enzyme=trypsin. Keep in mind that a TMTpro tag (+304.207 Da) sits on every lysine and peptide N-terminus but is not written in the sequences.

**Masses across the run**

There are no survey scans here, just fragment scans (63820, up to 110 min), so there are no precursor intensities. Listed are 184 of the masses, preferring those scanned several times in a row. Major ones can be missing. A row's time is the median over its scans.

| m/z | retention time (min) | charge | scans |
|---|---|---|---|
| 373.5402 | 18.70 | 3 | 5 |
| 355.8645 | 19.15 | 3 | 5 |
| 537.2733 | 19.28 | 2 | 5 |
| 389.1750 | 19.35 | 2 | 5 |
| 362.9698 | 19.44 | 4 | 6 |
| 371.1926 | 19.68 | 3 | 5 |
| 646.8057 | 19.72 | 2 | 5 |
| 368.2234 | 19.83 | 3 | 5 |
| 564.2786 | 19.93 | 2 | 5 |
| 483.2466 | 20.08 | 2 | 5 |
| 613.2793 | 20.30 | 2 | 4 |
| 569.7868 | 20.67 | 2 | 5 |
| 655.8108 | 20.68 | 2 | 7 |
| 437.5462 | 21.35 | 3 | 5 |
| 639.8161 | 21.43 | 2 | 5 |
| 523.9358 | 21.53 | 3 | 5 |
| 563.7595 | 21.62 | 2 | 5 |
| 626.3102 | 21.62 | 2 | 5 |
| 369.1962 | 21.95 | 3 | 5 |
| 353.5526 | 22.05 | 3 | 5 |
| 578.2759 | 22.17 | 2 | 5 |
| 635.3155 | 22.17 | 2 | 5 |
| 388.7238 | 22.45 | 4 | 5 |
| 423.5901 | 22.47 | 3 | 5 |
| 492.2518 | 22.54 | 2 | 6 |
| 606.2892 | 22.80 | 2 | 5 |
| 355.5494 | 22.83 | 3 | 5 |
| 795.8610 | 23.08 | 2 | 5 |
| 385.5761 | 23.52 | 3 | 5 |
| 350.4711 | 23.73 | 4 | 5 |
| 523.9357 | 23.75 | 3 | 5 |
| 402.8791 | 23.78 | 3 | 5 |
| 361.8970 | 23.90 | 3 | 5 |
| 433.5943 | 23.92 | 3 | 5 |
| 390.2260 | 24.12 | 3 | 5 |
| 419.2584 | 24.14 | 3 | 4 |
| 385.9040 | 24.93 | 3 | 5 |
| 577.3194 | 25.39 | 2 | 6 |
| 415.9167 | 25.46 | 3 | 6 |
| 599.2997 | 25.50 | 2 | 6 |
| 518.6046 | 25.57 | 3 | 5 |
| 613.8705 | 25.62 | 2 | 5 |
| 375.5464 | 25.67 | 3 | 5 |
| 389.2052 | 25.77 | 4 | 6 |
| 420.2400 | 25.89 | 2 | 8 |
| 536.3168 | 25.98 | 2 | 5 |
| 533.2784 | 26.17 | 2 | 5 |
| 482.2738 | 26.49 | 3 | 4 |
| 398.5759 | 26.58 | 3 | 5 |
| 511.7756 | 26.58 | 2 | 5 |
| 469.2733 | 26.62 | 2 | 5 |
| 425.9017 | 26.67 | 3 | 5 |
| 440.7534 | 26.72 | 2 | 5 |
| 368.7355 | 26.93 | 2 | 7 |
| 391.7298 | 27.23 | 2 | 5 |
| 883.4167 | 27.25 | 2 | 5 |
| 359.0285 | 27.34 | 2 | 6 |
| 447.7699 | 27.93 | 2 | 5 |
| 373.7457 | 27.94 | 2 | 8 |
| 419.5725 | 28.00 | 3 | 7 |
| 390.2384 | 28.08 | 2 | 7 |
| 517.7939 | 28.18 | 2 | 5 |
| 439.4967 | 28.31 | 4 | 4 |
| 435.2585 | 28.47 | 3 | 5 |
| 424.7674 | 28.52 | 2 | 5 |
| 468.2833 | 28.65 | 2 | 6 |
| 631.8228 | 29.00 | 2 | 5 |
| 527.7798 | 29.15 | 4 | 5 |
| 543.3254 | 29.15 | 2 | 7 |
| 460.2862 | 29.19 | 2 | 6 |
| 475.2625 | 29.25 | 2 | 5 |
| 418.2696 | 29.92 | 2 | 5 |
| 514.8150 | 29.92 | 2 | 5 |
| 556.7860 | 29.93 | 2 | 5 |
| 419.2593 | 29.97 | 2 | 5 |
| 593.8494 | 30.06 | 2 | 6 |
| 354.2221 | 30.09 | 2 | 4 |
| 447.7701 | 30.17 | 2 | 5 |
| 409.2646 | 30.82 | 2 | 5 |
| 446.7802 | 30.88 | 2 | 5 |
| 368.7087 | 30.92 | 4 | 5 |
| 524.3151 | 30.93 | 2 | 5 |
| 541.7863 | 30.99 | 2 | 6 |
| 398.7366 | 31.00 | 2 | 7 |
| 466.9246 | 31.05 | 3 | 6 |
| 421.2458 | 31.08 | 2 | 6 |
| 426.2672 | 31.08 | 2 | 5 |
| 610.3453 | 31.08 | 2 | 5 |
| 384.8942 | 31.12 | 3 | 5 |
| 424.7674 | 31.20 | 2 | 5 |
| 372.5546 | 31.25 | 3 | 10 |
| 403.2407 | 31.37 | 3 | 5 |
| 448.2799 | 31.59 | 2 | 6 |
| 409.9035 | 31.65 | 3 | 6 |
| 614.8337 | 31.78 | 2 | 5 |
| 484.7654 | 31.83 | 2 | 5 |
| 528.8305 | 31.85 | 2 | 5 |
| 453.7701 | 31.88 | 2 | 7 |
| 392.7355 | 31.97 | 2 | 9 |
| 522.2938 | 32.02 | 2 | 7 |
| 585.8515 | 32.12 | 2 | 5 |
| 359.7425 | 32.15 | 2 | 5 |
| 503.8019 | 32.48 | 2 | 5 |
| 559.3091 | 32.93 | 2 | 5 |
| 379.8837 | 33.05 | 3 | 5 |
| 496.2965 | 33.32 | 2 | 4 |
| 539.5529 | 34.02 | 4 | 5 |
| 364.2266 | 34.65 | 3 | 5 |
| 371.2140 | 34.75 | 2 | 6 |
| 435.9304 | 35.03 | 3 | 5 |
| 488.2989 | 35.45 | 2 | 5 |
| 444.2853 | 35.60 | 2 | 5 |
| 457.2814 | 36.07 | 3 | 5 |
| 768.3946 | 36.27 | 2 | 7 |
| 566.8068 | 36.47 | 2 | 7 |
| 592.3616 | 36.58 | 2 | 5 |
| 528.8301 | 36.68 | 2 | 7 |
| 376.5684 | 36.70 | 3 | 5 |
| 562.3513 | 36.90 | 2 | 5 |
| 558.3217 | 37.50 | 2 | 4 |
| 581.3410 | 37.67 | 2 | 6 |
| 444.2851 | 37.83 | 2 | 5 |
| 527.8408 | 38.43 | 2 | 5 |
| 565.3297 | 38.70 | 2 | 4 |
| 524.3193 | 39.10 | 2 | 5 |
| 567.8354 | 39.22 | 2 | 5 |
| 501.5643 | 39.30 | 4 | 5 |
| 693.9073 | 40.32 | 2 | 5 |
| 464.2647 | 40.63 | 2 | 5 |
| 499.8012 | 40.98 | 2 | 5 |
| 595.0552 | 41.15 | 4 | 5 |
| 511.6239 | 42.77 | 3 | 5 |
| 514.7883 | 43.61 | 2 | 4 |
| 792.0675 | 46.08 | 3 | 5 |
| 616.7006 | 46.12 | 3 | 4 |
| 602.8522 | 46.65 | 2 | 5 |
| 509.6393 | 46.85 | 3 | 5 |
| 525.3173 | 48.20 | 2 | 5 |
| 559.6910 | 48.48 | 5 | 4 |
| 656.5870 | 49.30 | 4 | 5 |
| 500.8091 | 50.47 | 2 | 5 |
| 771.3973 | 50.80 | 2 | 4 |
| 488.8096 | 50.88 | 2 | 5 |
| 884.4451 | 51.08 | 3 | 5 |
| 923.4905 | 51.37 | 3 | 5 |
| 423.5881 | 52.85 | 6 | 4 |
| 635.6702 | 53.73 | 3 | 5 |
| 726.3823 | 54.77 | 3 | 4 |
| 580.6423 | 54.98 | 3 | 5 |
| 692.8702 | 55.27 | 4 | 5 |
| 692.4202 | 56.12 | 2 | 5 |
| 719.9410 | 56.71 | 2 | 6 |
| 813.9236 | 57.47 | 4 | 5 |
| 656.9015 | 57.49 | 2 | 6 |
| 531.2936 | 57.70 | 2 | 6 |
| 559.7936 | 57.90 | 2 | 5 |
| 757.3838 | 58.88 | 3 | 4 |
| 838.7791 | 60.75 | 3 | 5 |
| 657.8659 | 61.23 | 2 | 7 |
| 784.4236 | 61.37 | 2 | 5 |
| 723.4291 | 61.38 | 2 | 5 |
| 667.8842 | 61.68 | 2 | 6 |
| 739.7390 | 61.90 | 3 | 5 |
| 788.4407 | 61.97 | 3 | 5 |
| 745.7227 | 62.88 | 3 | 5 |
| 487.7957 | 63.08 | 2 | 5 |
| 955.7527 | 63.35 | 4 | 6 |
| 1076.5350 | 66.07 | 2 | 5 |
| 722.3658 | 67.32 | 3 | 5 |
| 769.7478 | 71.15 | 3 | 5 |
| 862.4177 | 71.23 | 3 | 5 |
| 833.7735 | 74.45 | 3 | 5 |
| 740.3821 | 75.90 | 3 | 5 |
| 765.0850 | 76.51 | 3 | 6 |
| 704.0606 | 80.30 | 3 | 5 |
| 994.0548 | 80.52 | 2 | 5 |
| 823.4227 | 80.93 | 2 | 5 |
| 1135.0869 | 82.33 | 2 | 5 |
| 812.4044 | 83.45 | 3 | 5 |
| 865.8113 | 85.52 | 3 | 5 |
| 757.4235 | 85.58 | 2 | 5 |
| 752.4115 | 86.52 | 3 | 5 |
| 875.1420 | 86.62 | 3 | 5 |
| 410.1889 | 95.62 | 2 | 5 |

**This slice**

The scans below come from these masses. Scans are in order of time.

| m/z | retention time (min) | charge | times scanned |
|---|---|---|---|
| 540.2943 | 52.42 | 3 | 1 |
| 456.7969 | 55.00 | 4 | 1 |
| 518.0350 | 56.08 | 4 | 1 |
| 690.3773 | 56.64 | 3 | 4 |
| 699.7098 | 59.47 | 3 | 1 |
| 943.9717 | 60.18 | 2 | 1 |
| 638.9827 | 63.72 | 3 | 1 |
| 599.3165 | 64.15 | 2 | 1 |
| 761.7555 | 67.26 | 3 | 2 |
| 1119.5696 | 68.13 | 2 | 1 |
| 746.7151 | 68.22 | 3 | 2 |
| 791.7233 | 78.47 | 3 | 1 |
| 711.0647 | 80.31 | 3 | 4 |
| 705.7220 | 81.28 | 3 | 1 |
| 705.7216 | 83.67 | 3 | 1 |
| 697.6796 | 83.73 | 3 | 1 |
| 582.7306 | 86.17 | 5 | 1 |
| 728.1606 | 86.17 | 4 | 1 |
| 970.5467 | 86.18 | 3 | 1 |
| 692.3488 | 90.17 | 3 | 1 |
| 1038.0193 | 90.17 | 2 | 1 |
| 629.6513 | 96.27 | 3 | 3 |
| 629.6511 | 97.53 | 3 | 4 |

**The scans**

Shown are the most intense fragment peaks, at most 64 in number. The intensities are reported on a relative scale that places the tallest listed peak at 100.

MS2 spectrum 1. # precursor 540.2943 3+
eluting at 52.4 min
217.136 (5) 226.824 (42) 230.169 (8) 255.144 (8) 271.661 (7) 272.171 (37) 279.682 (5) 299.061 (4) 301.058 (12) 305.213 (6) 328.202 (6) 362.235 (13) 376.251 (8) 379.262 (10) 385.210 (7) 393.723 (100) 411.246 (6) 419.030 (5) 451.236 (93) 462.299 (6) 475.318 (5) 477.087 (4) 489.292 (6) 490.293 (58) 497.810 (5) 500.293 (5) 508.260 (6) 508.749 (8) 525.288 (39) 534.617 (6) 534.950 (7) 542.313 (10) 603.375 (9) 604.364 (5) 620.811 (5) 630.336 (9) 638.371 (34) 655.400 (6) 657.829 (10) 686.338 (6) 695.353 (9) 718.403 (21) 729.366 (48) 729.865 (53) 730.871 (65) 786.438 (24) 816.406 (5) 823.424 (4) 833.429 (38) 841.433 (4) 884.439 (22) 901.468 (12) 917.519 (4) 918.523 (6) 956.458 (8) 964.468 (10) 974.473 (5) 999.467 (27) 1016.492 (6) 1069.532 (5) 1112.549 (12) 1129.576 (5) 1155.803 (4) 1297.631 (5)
Identified fragments:
y_2-NH3+: 255.144
y_4++: 271.661
y_2+: 272.171
tag ion: 305.213
y_5++: 328.202
b_1+: 362.235
y_6-NH3++: 385.210
y_6++: 393.723
y_3-NH3+: 411.246
y_7++: 451.236
a_2+: 462.299
b_2+: 490.293
y_8++: 508.749
y_4-NH3+: 525.288
precursor-NH3+++: 534.617
precursor-NH3+++ iso1: 534.950
y_4+: 542.313
b_3+: 603.375
y_10-NH3++: 620.811
y_5-NH3+: 638.371
y_5+: 655.400
b_4+: 718.403
y_6+: 786.438
b_5-NH3+: 816.406
b_5+: 833.429
y_7-NH3+: 884.439
y_7+: 901.468
b_6+: 964.468
y_8-NH3+: 999.467
y_8+: 1016.492
y_9-NH3+: 1112.549
y_9+: 1129.576
Proposed peptide: GQIDDMLNRPR (very high, 99%)

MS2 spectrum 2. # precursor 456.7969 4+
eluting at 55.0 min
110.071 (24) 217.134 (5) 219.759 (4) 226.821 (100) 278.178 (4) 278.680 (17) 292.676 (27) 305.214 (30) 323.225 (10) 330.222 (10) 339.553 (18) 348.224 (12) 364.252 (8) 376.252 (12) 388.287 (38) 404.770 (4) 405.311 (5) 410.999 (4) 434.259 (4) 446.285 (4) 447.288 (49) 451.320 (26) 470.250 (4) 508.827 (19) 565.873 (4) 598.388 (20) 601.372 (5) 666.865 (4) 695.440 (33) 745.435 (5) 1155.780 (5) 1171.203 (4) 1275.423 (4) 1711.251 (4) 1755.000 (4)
Identified fragments:
immonium H: 110.071
b_3++: 292.676
tag ion: 305.214
b_4+++: 339.553
y_3++: 348.224
b_1+: 376.252
y_4++: 404.770
b_2+: 447.288
y_1+: 451.320
b_4++: 508.827
y_2+: 598.388
y_3+: 695.440
Proposed peptide: AAHKLPFK (very high, 99%)

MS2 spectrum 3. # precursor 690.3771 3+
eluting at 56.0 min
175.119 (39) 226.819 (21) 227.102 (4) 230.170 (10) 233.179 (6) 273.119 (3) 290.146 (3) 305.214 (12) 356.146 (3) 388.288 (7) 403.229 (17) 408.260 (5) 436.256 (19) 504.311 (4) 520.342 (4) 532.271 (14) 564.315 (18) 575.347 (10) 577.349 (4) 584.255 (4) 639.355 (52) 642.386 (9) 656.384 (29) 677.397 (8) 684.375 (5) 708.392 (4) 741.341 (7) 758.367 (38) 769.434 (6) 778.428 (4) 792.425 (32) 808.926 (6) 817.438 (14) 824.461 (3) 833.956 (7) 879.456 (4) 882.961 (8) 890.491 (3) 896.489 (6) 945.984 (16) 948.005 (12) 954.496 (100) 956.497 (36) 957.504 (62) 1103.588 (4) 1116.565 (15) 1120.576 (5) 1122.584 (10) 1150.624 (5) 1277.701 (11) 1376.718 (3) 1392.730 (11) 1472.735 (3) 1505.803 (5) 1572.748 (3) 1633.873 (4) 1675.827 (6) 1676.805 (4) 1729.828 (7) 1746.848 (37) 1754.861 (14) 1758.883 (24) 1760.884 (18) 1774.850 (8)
Identified fragments:
y_1+: 175.119
int(PE): 227.102
y_2-NH3+: 273.119
y_2+: 290.146
tag ion: 305.214
int(PEE): 356.146
y_3+: 403.229
a_1+: 408.260
b_1+: 436.256
int(SK): 520.342
y_4+: 532.271
b_2+: 564.315
int(PEELD): 584.255
y_8++: 639.355
b_6++: 656.384
b_3+: 677.397
precursor-H2O+++: 684.375
y_6-NH3+: 741.341
y_6+: 758.367
b_8++: 769.434
b_4+: 792.425
y_11-NH3++: 808.926
y_11++: 817.438
b_9++: 833.956
b_5+: 879.456
b_10++: 890.491
b_11++: 948.005
y_8+: 1277.701
y_9+: 1392.730
y_10+: 1505.803
y_11+: 1633.873
Proposed peptide: MQIDSKPEELDR (very high, 99%)

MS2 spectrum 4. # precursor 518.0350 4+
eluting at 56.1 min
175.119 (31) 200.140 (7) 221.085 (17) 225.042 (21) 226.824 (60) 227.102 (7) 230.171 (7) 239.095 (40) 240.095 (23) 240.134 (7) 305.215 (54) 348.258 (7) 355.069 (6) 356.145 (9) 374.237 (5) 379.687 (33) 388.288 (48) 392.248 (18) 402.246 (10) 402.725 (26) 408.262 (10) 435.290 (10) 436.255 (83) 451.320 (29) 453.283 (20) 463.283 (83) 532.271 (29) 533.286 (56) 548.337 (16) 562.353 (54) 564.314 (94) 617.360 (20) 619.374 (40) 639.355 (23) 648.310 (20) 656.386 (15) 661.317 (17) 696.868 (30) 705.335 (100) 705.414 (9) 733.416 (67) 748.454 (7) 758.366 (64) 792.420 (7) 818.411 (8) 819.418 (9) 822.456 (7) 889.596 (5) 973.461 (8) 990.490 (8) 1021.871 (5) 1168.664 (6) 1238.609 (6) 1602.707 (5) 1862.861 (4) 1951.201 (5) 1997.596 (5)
Same neutral mass as scan 3, in a different charge state and at about the same time. Recurring here: that scan's b_1+, b_2+, b_4+, b_6++, y_1+, y_4+, y_6+ and y_8++.
Identified fragments:
y_1+: 175.119
tag ion: 305.215
int(PEE): 356.145
y_6++: 379.687
a_1+: 408.262
b_1+: 436.255
y_4+: 532.271
b_2+: 564.314
y_8++: 639.355
b_6++: 656.386
y_5+: 661.317
y_9++: 696.868
int(IDSK): 748.454
y_6+: 758.366
b_4+: 792.420
Proposed peptide: MQIDSKPEELDR (very high, 99%)
Apparently also in the isolation window: SAVGNIGDMQVR/3 at m/z 517.61, with y_3+ 402.246, b_2+ 463.283, y_4+ 533.286, b_3+ 562.353, b_4+ 619.374, y_5+ 648.310, y_6+ 705.335, b_5+ 733.416

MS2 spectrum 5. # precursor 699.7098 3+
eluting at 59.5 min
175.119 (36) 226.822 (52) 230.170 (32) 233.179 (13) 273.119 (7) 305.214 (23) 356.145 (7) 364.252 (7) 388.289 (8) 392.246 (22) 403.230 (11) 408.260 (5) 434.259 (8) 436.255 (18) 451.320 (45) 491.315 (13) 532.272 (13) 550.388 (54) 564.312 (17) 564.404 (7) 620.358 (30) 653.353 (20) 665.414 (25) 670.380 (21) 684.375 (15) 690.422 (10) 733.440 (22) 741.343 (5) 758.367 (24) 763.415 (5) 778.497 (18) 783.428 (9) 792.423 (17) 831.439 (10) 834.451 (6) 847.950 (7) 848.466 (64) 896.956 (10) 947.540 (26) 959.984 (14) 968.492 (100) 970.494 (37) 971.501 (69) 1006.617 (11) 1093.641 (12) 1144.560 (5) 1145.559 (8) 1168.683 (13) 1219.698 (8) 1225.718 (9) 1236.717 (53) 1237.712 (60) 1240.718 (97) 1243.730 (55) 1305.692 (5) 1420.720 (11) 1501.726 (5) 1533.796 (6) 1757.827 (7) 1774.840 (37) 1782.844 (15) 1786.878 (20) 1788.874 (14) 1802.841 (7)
Against scan 4, the neutral mass is about 28.00 Da heavier. Recurring here: that scan's b_1+, b_2+, b_4+, y_1+, y_4+ and y_6+. Moved by the same mass, divided by the ion's charge: that scan's b_6++ to 670.380, y_8++ to 653.353.
Identified fragments:
y_1+: 175.119
y_2-NH3+: 273.119
tag ion: 305.214
y_3+: 403.230
a_1+: 408.260
b_1+: 436.255
y_4+: 532.272
b_2+: 564.312
y_8++: 653.353
b_6++: 670.380
y_6-NH3+: 741.343
y_6+: 758.367
b_8++: 783.428
b_4+: 792.423
y_11++: 831.439
b_9++: 847.950
y_8+: 1305.692
y_9+: 1420.720
y_10+: 1533.796
Proposed peptide: MQIDS(fo)KPEELDR (high, 90%)

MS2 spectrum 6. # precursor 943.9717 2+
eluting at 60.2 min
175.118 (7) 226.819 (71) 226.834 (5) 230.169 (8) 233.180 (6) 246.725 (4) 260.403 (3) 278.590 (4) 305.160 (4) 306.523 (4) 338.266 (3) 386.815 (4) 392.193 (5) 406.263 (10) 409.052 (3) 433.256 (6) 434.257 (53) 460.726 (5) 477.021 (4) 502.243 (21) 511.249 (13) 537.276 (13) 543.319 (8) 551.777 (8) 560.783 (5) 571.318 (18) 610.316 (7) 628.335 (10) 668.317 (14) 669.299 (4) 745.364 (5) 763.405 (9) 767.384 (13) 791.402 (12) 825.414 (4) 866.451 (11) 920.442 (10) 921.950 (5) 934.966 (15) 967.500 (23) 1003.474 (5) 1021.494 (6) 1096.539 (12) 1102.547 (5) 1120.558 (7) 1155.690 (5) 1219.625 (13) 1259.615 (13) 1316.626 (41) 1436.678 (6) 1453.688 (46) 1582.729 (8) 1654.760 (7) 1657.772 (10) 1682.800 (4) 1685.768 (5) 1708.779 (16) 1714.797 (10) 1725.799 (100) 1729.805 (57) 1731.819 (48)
Identified fragments:
y_1+: 175.118
y_2-NH3+: 305.160
y_3-NH3+: 392.193
a_1+: 406.263
b_1+: 434.257
y_5+: 537.276
a_2+: 543.319
b_7-H2O++: 551.777
b_7++: 560.783
b_2+: 571.318
b_8++: 610.316
b_3+: 628.335
y_6+: 668.317
a_4+: 763.405
y_7+: 767.384
b_4+: 791.402
y_8+: 866.451
b_5+: 920.442
precursor-H2O++: 934.966
y_9+: 967.500
b_6-H2O+: 1003.474
b_6+: 1021.494
y_10+: 1096.539
b_7-H2O+: 1102.547
b_7+: 1120.558
b_8+: 1219.625
y_11+: 1259.615
y_12+: 1316.626
y_13+: 1453.688
Proposed peptide: EHGYETVVMGASFR (very high, 99%)

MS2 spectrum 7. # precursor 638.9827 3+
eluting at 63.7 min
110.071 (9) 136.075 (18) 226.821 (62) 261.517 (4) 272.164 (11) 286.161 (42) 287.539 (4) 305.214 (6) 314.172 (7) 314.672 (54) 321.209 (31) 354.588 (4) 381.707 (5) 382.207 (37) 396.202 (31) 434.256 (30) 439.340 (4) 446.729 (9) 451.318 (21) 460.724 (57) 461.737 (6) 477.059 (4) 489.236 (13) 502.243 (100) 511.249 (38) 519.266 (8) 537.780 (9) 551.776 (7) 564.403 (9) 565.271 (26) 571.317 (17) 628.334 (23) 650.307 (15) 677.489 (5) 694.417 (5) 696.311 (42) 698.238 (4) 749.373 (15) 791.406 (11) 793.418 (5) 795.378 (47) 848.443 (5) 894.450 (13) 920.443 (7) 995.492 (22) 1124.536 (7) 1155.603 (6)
Compared with scan 6, the neutral mass is about 28.00 Da heavier. The peaks in common include scan 6's b_1+, b_2+, b_3+, b_4+ and b_5+. Shifted by that mass: that scan's y_5+ to 565.271, y_6+ to 696.311, y_7+ to 795.378, y_8+ to 894.450, y_9+ to 995.492.
Identified fragments:
immonium H: 110.071
immonium Y: 136.075
b_2++: 286.161
tag ion: 305.214
b_3++: 314.672
b_4++: 396.202
b_1+: 434.256
b_5++: 460.724
b_6-H2O++: 502.243
b_6++: 511.249
b_7-H2O++: 551.776
y_5+: 565.271
b_2+: 571.317
b_3+: 628.334
y_6+: 696.311
b_4+: 791.406
y_7+: 795.378
y_8+: 894.450
b_5+: 920.443
y_9+: 995.492
y_10+: 1124.536
Proposed peptide: EHGYETVVMGAS(fo)FR (high, 85%)

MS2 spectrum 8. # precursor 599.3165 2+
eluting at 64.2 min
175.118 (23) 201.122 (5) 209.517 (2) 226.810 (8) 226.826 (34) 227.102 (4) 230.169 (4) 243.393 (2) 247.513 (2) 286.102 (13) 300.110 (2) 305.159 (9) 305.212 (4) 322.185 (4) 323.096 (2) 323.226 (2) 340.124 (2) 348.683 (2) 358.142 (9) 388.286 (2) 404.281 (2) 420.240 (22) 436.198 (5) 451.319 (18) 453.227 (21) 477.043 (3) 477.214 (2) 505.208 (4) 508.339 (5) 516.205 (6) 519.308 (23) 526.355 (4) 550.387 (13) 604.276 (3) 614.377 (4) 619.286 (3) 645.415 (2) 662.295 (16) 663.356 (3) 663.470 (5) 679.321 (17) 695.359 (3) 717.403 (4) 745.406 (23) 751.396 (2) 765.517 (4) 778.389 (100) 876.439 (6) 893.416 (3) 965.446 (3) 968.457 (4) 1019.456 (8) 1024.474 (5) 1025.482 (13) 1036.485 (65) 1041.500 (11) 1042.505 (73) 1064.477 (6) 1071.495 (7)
Identified fragments:
y_1+: 175.118
int(PE): 227.102
y_2-NH3+: 305.159
tag ion: 305.212
y_2+: 322.185
int(PEM): 358.142
b_1+: 420.240
y_3-NH3+: 436.198
y_3+: 453.227
int(PEMF): 505.208
b_2+: 519.308
y_5-NH3+: 662.295
y_5+: 679.321
a_4+: 717.403
b_4+: 745.406
y_6+: 778.389
b_5+: 876.439
Proposed peptide: DVPEMFR (high, 95%)

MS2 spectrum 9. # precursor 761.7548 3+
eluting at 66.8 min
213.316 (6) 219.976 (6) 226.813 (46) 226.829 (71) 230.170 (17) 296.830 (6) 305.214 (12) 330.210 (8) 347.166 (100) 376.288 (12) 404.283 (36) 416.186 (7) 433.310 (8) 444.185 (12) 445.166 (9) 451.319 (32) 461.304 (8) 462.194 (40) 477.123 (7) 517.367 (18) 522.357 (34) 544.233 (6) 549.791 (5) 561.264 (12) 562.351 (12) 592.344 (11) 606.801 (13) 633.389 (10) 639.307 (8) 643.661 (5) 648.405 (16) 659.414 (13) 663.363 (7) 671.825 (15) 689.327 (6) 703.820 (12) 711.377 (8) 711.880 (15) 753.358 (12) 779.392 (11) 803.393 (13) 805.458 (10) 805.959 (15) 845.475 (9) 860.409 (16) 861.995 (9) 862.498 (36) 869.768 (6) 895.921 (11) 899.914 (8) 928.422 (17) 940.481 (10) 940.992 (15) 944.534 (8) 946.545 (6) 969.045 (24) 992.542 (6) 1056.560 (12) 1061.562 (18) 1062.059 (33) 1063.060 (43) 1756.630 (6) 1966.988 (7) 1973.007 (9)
Identified fragments:
tag ion: 305.214
y_3+: 347.166
a_1+: 376.288
b_1+: 404.283
y_4-H2O+: 444.185
y_4-NH3+: 445.166
y_4+: 462.194
b_2+: 517.367
y_5-NH3+: 544.233
y_5+: 561.264
b_3+: 648.405
y_10++: 711.377
y_7+: 803.393
b_9++: 805.458
b_9++ iso1: 805.959
y_8+: 860.409
b_10++: 861.995
b_5+: 862.498
y_14++: 940.481
b_12++: 969.045
Proposed peptide: VIMVDEKGEIVN(deam)GDR (very high, 99%)

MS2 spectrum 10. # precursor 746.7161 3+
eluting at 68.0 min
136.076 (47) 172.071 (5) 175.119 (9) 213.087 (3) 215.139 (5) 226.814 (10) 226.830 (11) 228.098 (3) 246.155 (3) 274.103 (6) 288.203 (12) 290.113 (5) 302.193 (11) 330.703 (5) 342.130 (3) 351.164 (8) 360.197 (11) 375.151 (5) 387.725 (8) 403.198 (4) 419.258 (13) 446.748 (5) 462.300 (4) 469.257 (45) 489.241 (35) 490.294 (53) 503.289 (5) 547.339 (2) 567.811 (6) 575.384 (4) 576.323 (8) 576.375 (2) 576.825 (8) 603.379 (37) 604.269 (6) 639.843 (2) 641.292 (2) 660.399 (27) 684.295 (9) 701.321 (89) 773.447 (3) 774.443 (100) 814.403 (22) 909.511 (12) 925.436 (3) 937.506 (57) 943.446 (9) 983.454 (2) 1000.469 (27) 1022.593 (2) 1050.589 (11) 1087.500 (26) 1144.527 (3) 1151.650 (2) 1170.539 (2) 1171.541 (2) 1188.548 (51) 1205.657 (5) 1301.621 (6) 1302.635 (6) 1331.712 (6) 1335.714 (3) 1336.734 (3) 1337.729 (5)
Identified fragments:
immonium Y: 136.076
int(GN): 172.071
y_1+: 175.119
int(PD): 213.087
int(IT): 215.139
y_2+: 246.155
int(SGE): 274.103
int(PDE): 342.130
y_6++: 351.164
y_3+: 360.197
int(TSGE): 375.151
b_1+: 419.258
a_2+: 462.300
y_4+: 489.241
b_2+: 490.294
a_3+: 575.384
b_3+: 603.379
y_5+: 604.269
b_4+: 660.399
y_6-NH3+: 684.295
y_6+: 701.321
b_5+: 774.443
y_7+: 814.403
a_6+: 909.511
y_8-H2O+: 925.436
b_6+: 937.506
y_8+: 943.446
y_9+: 1000.469
a_7+: 1022.593
b_7+: 1050.589
y_10+: 1087.500
y_11-H2O+: 1170.539
y_11-H2O+ iso1: 1171.541
y_11+: 1188.548
y_12+: 1301.621
y_12+ iso1: 1302.635
Proposed peptide: NAIGNYITSGELPDENAR (very high, 99%)

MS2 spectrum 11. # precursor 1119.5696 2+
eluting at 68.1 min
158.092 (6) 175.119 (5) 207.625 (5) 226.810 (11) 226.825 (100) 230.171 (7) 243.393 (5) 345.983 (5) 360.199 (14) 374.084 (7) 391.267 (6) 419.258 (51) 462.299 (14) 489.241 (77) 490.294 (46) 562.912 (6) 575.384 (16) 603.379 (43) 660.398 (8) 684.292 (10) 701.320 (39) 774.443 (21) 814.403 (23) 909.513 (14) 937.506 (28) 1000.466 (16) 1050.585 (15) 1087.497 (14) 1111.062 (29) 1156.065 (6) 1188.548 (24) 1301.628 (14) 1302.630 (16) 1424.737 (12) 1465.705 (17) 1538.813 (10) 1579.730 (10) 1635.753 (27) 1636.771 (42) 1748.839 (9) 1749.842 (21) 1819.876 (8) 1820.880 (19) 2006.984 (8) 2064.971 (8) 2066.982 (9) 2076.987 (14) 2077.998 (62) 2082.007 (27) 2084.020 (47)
Same neutral mass as scan 10, in a different charge state and at about the same time. Recurring here: scan 10's y_3+, y_4+, y_6+, y_7+, y_9+, y_10+, y_11+ and y_12+.
Identified fragments:
y_1-NH3+: 158.092
y_1+: 175.119
y_3+: 360.199
a_1+: 391.267
b_1+: 419.258
a_2+: 462.299
y_4+: 489.241
b_2+: 490.294
a_3+: 575.384
b_3+: 603.379
b_4+: 660.398
y_6-NH3+: 684.292
y_6+: 701.320
b_5+: 774.443
y_7+: 814.403
a_6+: 909.513
b_6+: 937.506
y_9+: 1000.466
b_7+: 1050.585
y_10+: 1087.497
precursor-NH3++: 1111.062
y_11+: 1188.548
y_12+: 1301.628
y_12+ iso1: 1302.630
b_11+: 1424.737
y_15+: 1635.753
y_16+: 1748.839
y_17+: 1819.876
Proposed peptide: NAIGNYITSGELPDENAR (very high, 99%)

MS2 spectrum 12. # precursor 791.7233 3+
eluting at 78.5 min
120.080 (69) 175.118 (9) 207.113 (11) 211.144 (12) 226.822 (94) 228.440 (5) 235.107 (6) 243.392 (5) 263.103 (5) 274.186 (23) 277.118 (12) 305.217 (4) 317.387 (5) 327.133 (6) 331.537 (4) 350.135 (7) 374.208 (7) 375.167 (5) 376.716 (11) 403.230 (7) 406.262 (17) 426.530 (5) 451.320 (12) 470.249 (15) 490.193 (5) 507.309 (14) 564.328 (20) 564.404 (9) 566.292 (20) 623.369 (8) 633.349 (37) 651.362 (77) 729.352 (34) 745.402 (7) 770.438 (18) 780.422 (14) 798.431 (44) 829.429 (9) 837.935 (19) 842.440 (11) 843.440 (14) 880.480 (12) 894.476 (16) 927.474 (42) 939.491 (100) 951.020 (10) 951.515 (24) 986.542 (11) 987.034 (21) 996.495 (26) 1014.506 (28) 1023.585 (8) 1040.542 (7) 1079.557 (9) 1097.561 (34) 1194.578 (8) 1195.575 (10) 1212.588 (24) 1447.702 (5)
Identified fragments:
immonium F: 120.080
y_1+: 175.118
int(SF-CO): 207.113
int(PI): 211.144
int(SF): 235.107
int(FD): 263.103
y_2+: 274.186
int(FE): 277.118
int(YY): 327.133
int(SFD): 350.135
int(PIY): 374.208
y_3+: 403.230
b_1+: 406.262
y_7++: 470.249
b_2+: 507.309
b_3+: 564.328
y_4+: 566.292
a_4+: 623.369
b_4-H2O+: 633.349
b_4+: 651.362
y_5+: 729.352
a_5+: 770.438
b_5-H2O+: 780.422
b_5+: 798.431
y_6+: 842.440
b_6+: 927.474
y_7+: 939.491
b_7-H2O+: 996.495
b_7+: 1014.506
y_8+: 1040.542
y_9-H2O+: 1079.557
y_9+: 1097.561
y_10-H2O+: 1194.578
y_10-H2O+ iso1: 1195.575
y_10+: 1212.588
Proposed peptide: TTGSFESFDGTPIYYEVR (very high, 99%)

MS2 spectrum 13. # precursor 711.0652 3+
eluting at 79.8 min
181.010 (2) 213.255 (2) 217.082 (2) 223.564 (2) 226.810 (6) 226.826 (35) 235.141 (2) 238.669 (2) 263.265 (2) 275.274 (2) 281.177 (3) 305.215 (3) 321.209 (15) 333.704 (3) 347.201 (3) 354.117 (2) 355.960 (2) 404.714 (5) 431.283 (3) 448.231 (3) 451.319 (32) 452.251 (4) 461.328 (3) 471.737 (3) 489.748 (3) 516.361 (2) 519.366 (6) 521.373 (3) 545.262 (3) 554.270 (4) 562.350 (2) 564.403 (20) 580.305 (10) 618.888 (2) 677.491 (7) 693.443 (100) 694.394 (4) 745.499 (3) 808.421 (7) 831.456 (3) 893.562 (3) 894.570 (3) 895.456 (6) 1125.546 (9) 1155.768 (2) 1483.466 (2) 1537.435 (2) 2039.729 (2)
Identified fragments:
tag ion: 305.215
y_1+: 451.319
b_1+: 452.251
y_2+: 564.403
b_2+: 580.305
y_3+: 677.491
b_4+: 808.421
y_12-H2O++: 831.456
y_5+: 893.562
y_5+ iso1: 894.570
b_5+: 895.456
b_7+: 1125.546
Proposed peptide: M(ox)QLN(deam)STEISELIK (very high, 99%)

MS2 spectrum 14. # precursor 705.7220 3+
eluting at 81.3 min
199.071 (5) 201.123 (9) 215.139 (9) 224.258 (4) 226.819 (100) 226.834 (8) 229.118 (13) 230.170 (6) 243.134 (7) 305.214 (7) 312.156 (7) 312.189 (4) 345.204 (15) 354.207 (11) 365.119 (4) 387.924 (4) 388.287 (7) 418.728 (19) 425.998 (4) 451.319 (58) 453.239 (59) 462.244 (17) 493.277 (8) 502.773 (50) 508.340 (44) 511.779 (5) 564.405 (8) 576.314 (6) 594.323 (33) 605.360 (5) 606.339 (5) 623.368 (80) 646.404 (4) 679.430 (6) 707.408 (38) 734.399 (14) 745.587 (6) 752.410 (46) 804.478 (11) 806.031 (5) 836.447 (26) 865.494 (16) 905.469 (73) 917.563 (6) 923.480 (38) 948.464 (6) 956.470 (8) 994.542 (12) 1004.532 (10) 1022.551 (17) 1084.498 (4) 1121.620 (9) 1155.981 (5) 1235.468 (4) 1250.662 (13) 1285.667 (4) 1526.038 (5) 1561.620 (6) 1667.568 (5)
Identified fragments:
int(VE-CO): 201.123
int(TL): 215.139
int(VE): 229.118
int(LE): 243.134
tag ion: 305.214
y_3++: 312.189
y_1+: 451.319
b_2+: 493.277
y_2+: 508.340
b_3-H2O+: 576.314
b_3+: 594.323
y_3-H2O+: 605.360
y_3-NH3+: 606.339
y_3+: 623.368
b_4+: 707.408
y_4-H2O+: 734.399
y_4+: 752.410
b_5+: 836.447
y_5+: 865.494
b_6-H2O+: 905.469
b_6+: 923.480
y_6+: 994.542
b_7-H2O+: 1004.532
b_7+: 1022.551
b_8+: 1121.620
b_9+: 1250.662
Proposed peptide: GMTLESVVELEN(deam)GK (very high, 99%)

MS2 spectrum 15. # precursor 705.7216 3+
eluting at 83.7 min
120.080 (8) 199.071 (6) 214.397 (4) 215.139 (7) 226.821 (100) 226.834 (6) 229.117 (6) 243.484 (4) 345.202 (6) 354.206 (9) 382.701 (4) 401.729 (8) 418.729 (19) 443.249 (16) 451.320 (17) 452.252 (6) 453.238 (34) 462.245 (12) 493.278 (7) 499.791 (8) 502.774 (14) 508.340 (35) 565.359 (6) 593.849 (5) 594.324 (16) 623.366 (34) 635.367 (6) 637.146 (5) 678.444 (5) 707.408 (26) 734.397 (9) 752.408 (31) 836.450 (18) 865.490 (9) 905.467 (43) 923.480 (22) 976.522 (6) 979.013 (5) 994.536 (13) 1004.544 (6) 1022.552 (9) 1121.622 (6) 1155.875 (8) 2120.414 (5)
Same precursor as scan 14, but 2 min later. The peaks in common include that scan's b_7+, b_8+, y_1+, y_2+, y_3+, y_4+, y_5+ and y_6+.
Identified fragments:
int(TL): 215.139
int(VE): 229.117
y_1+: 451.320
b_2+: 493.278
y_2+: 508.340
b_3+: 594.324
y_3+: 623.366
b_4+: 707.408
y_4-H2O+: 734.397
y_4+: 752.408
b_5+: 836.450
y_5+: 865.490
b_6-H2O+: 905.467
b_6+: 923.480
y_6-H2O+: 976.522
y_6+: 994.536
b_7-H2O+: 1004.544
b_7+: 1022.552
b_8+: 1121.622
Proposed peptide: GMTLESVVELEN(deam)GK (very high, 99%)

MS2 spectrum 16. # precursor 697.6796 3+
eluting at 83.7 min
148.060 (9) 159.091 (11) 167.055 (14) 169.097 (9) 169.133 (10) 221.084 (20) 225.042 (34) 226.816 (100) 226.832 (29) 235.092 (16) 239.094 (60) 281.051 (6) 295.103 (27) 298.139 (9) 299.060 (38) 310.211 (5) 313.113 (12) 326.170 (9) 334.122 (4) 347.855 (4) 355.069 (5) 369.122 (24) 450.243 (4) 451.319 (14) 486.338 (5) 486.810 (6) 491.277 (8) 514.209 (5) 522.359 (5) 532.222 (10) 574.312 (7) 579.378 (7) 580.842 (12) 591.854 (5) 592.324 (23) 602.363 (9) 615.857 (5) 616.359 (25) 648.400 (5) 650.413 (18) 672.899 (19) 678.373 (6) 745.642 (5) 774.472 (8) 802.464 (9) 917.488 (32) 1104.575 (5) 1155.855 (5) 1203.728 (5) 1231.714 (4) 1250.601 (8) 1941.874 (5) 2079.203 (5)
Identified fragments:
y_1+: 148.060
immonium W: 159.091
y_2+: 235.092
b_2+: 491.277
y_5-H2O+: 514.209
y_5+: 532.222
b_3-H2O+: 574.312
b_3+: 592.324
b_5+: 802.464
b_6+: 917.488
b_8+: 1250.601
Proposed peptide: GETPIDWM(ox)PVLPAESE (very high, 99%)

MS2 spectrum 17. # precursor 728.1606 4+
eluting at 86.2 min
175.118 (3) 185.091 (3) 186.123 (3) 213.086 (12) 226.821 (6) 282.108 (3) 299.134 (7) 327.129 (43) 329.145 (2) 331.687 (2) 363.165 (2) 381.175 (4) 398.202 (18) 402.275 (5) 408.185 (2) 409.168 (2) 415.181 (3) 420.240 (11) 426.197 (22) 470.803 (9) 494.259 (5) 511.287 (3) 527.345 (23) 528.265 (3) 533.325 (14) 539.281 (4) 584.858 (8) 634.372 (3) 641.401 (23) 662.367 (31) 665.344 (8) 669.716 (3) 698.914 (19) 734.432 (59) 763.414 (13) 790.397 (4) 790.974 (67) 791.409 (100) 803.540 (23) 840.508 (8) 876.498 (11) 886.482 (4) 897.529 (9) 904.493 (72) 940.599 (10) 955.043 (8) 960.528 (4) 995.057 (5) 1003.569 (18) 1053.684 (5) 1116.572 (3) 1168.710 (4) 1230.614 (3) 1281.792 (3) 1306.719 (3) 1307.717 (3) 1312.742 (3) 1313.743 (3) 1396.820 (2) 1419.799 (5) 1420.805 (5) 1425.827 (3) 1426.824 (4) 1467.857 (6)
Identified fragments:
y_1+: 175.118
int(PD-CO): 185.091
int(PD): 213.086
int(PDN): 327.129
int(DNV): 329.145
y_4++: 402.275
int(ADLD): 415.181
b_1+: 420.240
int(PDNV): 426.197
y_5++: 470.803
y_6++: 527.345
b_2+: 533.325
int(PDNVI): 539.281
y_7++: 584.858
a_3+: 634.372
y_8++: 641.401
b_3+: 662.367
y_9++: 698.914
y_10++: 734.432
a_4+: 763.414
y_11++: 790.974
b_4+: 791.409
y_4+: 803.540
y_12++: 840.508
a_5+: 876.498
b_5-H2O+: 886.482
y_13++: 897.529
b_5+: 904.493
y_5+: 940.599
y_14++: 955.043
y_15-NH3++: 995.057
y_15++: 1003.569
y_6+: 1053.684
b_7+: 1116.572
y_7+: 1168.710
b_8+: 1230.614
y_8+: 1281.792
y_9+: 1396.820
y_10+: 1467.857
Proposed peptide: DLEEIPDNVIADLDIHPVKR (very high, 99%)

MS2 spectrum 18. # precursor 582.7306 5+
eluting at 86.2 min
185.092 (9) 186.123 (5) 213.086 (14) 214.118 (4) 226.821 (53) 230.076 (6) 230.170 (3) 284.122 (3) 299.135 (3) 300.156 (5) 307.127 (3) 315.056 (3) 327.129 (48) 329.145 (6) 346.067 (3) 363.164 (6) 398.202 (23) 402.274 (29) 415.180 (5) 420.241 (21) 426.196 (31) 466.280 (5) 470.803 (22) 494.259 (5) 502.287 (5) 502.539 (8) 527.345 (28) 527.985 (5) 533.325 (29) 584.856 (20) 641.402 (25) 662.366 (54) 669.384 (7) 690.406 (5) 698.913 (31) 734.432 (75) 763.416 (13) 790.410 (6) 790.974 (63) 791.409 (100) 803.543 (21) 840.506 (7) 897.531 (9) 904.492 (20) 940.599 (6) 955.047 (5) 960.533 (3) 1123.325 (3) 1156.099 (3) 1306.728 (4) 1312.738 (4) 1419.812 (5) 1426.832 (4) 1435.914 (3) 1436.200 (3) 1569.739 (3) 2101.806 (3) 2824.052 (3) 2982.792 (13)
The same neutral mass as scan 17, in a different charge state and at about the same time. The peaks in common include scan 17's y_7++, y_8++, y_9++, y_10++, y_11++, y_12++, y_13++ and y_14++.
Identified fragments:
int(PD-CO): 185.092
int(NV-CO): 186.123
int(PD): 213.086
int(NV): 214.118
int(DN): 230.076
int(IAD): 300.156
int(PDN): 327.129
int(DNV): 329.145
y_4++: 402.274
int(ADLD): 415.180
b_1+: 420.241
int(PDNV): 426.196
y_9+++: 466.280
y_5++: 470.803
y_6++: 527.345
b_2+: 533.325
y_7++: 584.856
y_8++: 641.402
b_3+: 662.366
y_15+++: 669.384
y_9-NH3++: 690.406
y_9++: 698.913
y_10++: 734.432
a_4+: 763.416
y_11++: 790.974
b_4+: 791.409
y_4+: 803.543
y_12++: 840.506
y_13++: 897.531
b_5+: 904.492
y_5+: 940.599
y_14++: 955.047
Proposed peptide: DLEEIPDNVIADLDIHPVKR (very high, 99%)

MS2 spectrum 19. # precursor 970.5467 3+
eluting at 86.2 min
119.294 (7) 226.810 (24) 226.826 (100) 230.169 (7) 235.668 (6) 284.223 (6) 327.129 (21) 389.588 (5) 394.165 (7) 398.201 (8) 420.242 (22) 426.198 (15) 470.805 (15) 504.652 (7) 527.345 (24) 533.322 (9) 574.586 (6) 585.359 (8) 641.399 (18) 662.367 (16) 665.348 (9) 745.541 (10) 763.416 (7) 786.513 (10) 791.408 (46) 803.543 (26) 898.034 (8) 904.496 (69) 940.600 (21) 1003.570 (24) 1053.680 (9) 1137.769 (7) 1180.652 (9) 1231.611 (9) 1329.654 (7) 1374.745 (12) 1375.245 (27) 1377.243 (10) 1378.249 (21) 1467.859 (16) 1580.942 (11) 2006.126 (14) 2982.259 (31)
The same neutral mass as scan 18, at another charge and at about the same time. Shared peaks include that scan's b_3+, b_4+, b_5+, y_4+, y_5+, y_5++, y_6++ and y_8++.
Identified fragments:
int(PDN): 327.129
b_1+: 420.242
int(PDNV): 426.198
y_5++: 470.805
y_6++: 527.345
b_2+: 533.322
y_8++: 641.399
b_3+: 662.367
a_4+: 763.416
y_4-NH3+: 786.513
b_4+: 791.408
y_4+: 803.543
b_5+: 904.496
y_5+: 940.600
y_15++: 1003.570
y_6+: 1053.680
y_18-NH3++: 1180.652
y_10+: 1467.859
y_11+: 1580.942
y_15+: 2006.126
Proposed peptide: DLEEIPDNVIADLDIHPVKR (very high, 99%)

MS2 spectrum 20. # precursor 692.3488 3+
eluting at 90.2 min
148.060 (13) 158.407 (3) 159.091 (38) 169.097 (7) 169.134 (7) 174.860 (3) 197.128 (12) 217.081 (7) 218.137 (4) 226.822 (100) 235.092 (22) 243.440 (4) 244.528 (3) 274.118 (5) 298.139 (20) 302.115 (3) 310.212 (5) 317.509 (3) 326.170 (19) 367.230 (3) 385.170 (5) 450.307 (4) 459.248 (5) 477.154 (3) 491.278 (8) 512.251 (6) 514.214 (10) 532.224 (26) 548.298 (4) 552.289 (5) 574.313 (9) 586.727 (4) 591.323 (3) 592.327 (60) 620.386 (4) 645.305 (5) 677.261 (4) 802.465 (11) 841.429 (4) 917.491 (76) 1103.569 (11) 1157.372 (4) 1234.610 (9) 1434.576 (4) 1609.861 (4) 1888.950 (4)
Relative to scan 16, this peptide measures about 15.99 Da lighter. Recurring here: scan 16's b_2+, b_3+, b_5+, b_6+, y_1+, y_2+ and y_5+. Shifted by that mass: that scan's b_8+ to 1234.610.
Identified fragments:
y_1+: 148.060
immonium W: 159.091
int(PA): 169.097
int(PV-CO): 169.134
int(PV): 197.128
y_2-H2O+: 217.081
y_2+: 235.092
int(DW-CO): 274.118
int(PAE): 298.139
int(DW): 302.115
int(PVL): 310.212
int(PID): 326.170
int(PAES): 385.170
b_2+: 491.278
int(PIDW): 512.251
y_5-H2O+: 514.214
y_5+: 532.224
b_3-H2O+: 574.313
b_3+: 592.327
y_6+: 645.305
b_5+: 802.465
y_8+: 841.429
b_6+: 917.491
b_7+: 1103.569
b_8+: 1234.610
Proposed peptide: GETPIDWMPVLPAESE (very high, 99%)

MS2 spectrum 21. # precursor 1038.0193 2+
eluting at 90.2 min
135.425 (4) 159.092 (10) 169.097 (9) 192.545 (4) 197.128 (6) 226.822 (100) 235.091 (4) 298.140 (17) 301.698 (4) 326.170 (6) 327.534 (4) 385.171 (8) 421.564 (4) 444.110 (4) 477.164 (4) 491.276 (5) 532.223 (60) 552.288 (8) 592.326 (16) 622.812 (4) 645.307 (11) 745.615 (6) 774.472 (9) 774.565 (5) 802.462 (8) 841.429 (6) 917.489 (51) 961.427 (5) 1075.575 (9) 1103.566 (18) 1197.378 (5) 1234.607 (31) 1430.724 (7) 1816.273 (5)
The same neutral mass as scan 20, in a different charge state and at about the same time. Shared peaks include scan 20's b_5+, b_6+, b_7+, b_8+, y_2+, y_5+, y_6+ and y_8+.
Identified fragments:
immonium W: 159.092
int(PA): 169.097
int(PV): 197.128
y_2+: 235.091
int(PAE): 298.140
int(PID): 326.170
int(PAES): 385.171
b_2+: 491.276
y_5+: 532.223
b_3+: 592.326
y_6+: 645.307
b_5+: 802.462
y_8+: 841.429
b_6+: 917.489
a_7+: 1075.575
b_7+: 1103.566
b_8+: 1234.607
b_10+: 1430.724
Proposed peptide: GETPIDWMPVLPAESE (very high, 99%)

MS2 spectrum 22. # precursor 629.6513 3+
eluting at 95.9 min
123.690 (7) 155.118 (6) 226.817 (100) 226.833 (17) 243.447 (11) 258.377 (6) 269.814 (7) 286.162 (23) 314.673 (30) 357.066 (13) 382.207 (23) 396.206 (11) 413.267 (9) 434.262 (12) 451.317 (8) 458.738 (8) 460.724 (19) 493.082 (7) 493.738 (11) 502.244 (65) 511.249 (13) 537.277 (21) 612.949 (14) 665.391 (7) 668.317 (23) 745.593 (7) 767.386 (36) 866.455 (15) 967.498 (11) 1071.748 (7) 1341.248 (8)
The same neutral mass as scan 6, at another charge, but 36 min later. Shared peaks include scan 6's b_1+, y_5+, y_6+, y_7+, y_8+ and y_9+.
Identified fragments:
b_2++: 286.162
b_3++: 314.673
b_4++: 396.206
b_1+: 434.262
b_5++: 460.724
b_6-H2O++: 502.244
b_6++: 511.249
y_5+: 537.277
y_6+: 668.317
y_7+: 767.386
y_8+: 866.455
y_9+: 967.498
Proposed peptide: EHGYETVVMGASFR (very high, 99%)

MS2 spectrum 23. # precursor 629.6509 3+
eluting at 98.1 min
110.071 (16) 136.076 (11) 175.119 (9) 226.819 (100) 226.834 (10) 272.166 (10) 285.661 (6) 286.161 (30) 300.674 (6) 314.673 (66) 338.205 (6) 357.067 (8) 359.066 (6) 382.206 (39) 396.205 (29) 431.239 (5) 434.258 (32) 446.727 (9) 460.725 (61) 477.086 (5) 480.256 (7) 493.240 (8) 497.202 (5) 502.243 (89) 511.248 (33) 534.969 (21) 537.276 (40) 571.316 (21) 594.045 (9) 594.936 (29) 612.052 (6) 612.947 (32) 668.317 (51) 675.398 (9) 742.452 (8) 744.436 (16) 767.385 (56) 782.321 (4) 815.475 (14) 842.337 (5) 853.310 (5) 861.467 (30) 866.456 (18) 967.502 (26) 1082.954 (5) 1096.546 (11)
Same precursor as scan 22, but 2 min later. Shared peaks include that scan's b_4++, b_5++, b_6++, y_5+, y_6+, y_7+, y_8+ and y_9+.
Identified fragments:
immonium H: 110.071
immonium Y: 136.076
y_1+: 175.119
b_2++: 286.161
b_3++: 314.673
b_4++: 396.205
b_1+: 434.258
b_5++: 460.725
y_4+: 480.256
b_6-H2O++: 502.243
b_6++: 511.248
y_5+: 537.276
b_2+: 571.316
y_6+: 668.317
y_7+: 767.385
y_8+: 866.456
y_9+: 967.502
y_10+: 1096.546
Proposed peptide: EHGYETVVMGASFR (very high, 99%)

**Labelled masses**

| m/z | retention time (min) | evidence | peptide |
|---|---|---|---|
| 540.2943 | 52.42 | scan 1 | GQIDDMLNRPR |
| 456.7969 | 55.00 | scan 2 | AAHKLPFK |
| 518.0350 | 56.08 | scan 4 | MQIDSKPEELDR |
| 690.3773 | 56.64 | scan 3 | MQIDSKPEELDR |
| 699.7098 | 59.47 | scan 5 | MQIDS(fo)KPEELDR |
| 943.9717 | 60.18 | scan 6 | EHGYETVVMGASFR |
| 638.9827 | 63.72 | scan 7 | EHGYETVVMGAS(fo)FR |
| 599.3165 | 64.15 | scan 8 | DVPEMFR |
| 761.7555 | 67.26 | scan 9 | VIMVDEKGEIVN(deam)GDR |
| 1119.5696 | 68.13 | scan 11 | NAIGNYITSGELPDENAR |
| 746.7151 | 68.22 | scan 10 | NAIGNYITSGELPDENAR |
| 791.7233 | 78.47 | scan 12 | TTGSFESFDGTPIYYEVR |
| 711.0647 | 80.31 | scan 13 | M(ox)QLN(deam)STEISELIK |
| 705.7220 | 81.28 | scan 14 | GMTLESVVELEN(deam)GK |
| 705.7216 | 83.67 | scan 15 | GMTLESVVELEN(deam)GK |
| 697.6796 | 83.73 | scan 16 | GETPIDWM(ox)PVLPAESE |
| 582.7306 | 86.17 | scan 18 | DLEEIPDNVIADLDIHPVKR |
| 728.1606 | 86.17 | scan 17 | DLEEIPDNVIADLDIHPVKR |
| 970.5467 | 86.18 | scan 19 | DLEEIPDNVIADLDIHPVKR |
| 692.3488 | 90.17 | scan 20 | GETPIDWMPVLPAESE |
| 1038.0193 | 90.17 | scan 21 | GETPIDWMPVLPAESE |
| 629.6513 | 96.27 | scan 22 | EHGYETVVMGASFR |
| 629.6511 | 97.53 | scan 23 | EHGYETVVMGASFR |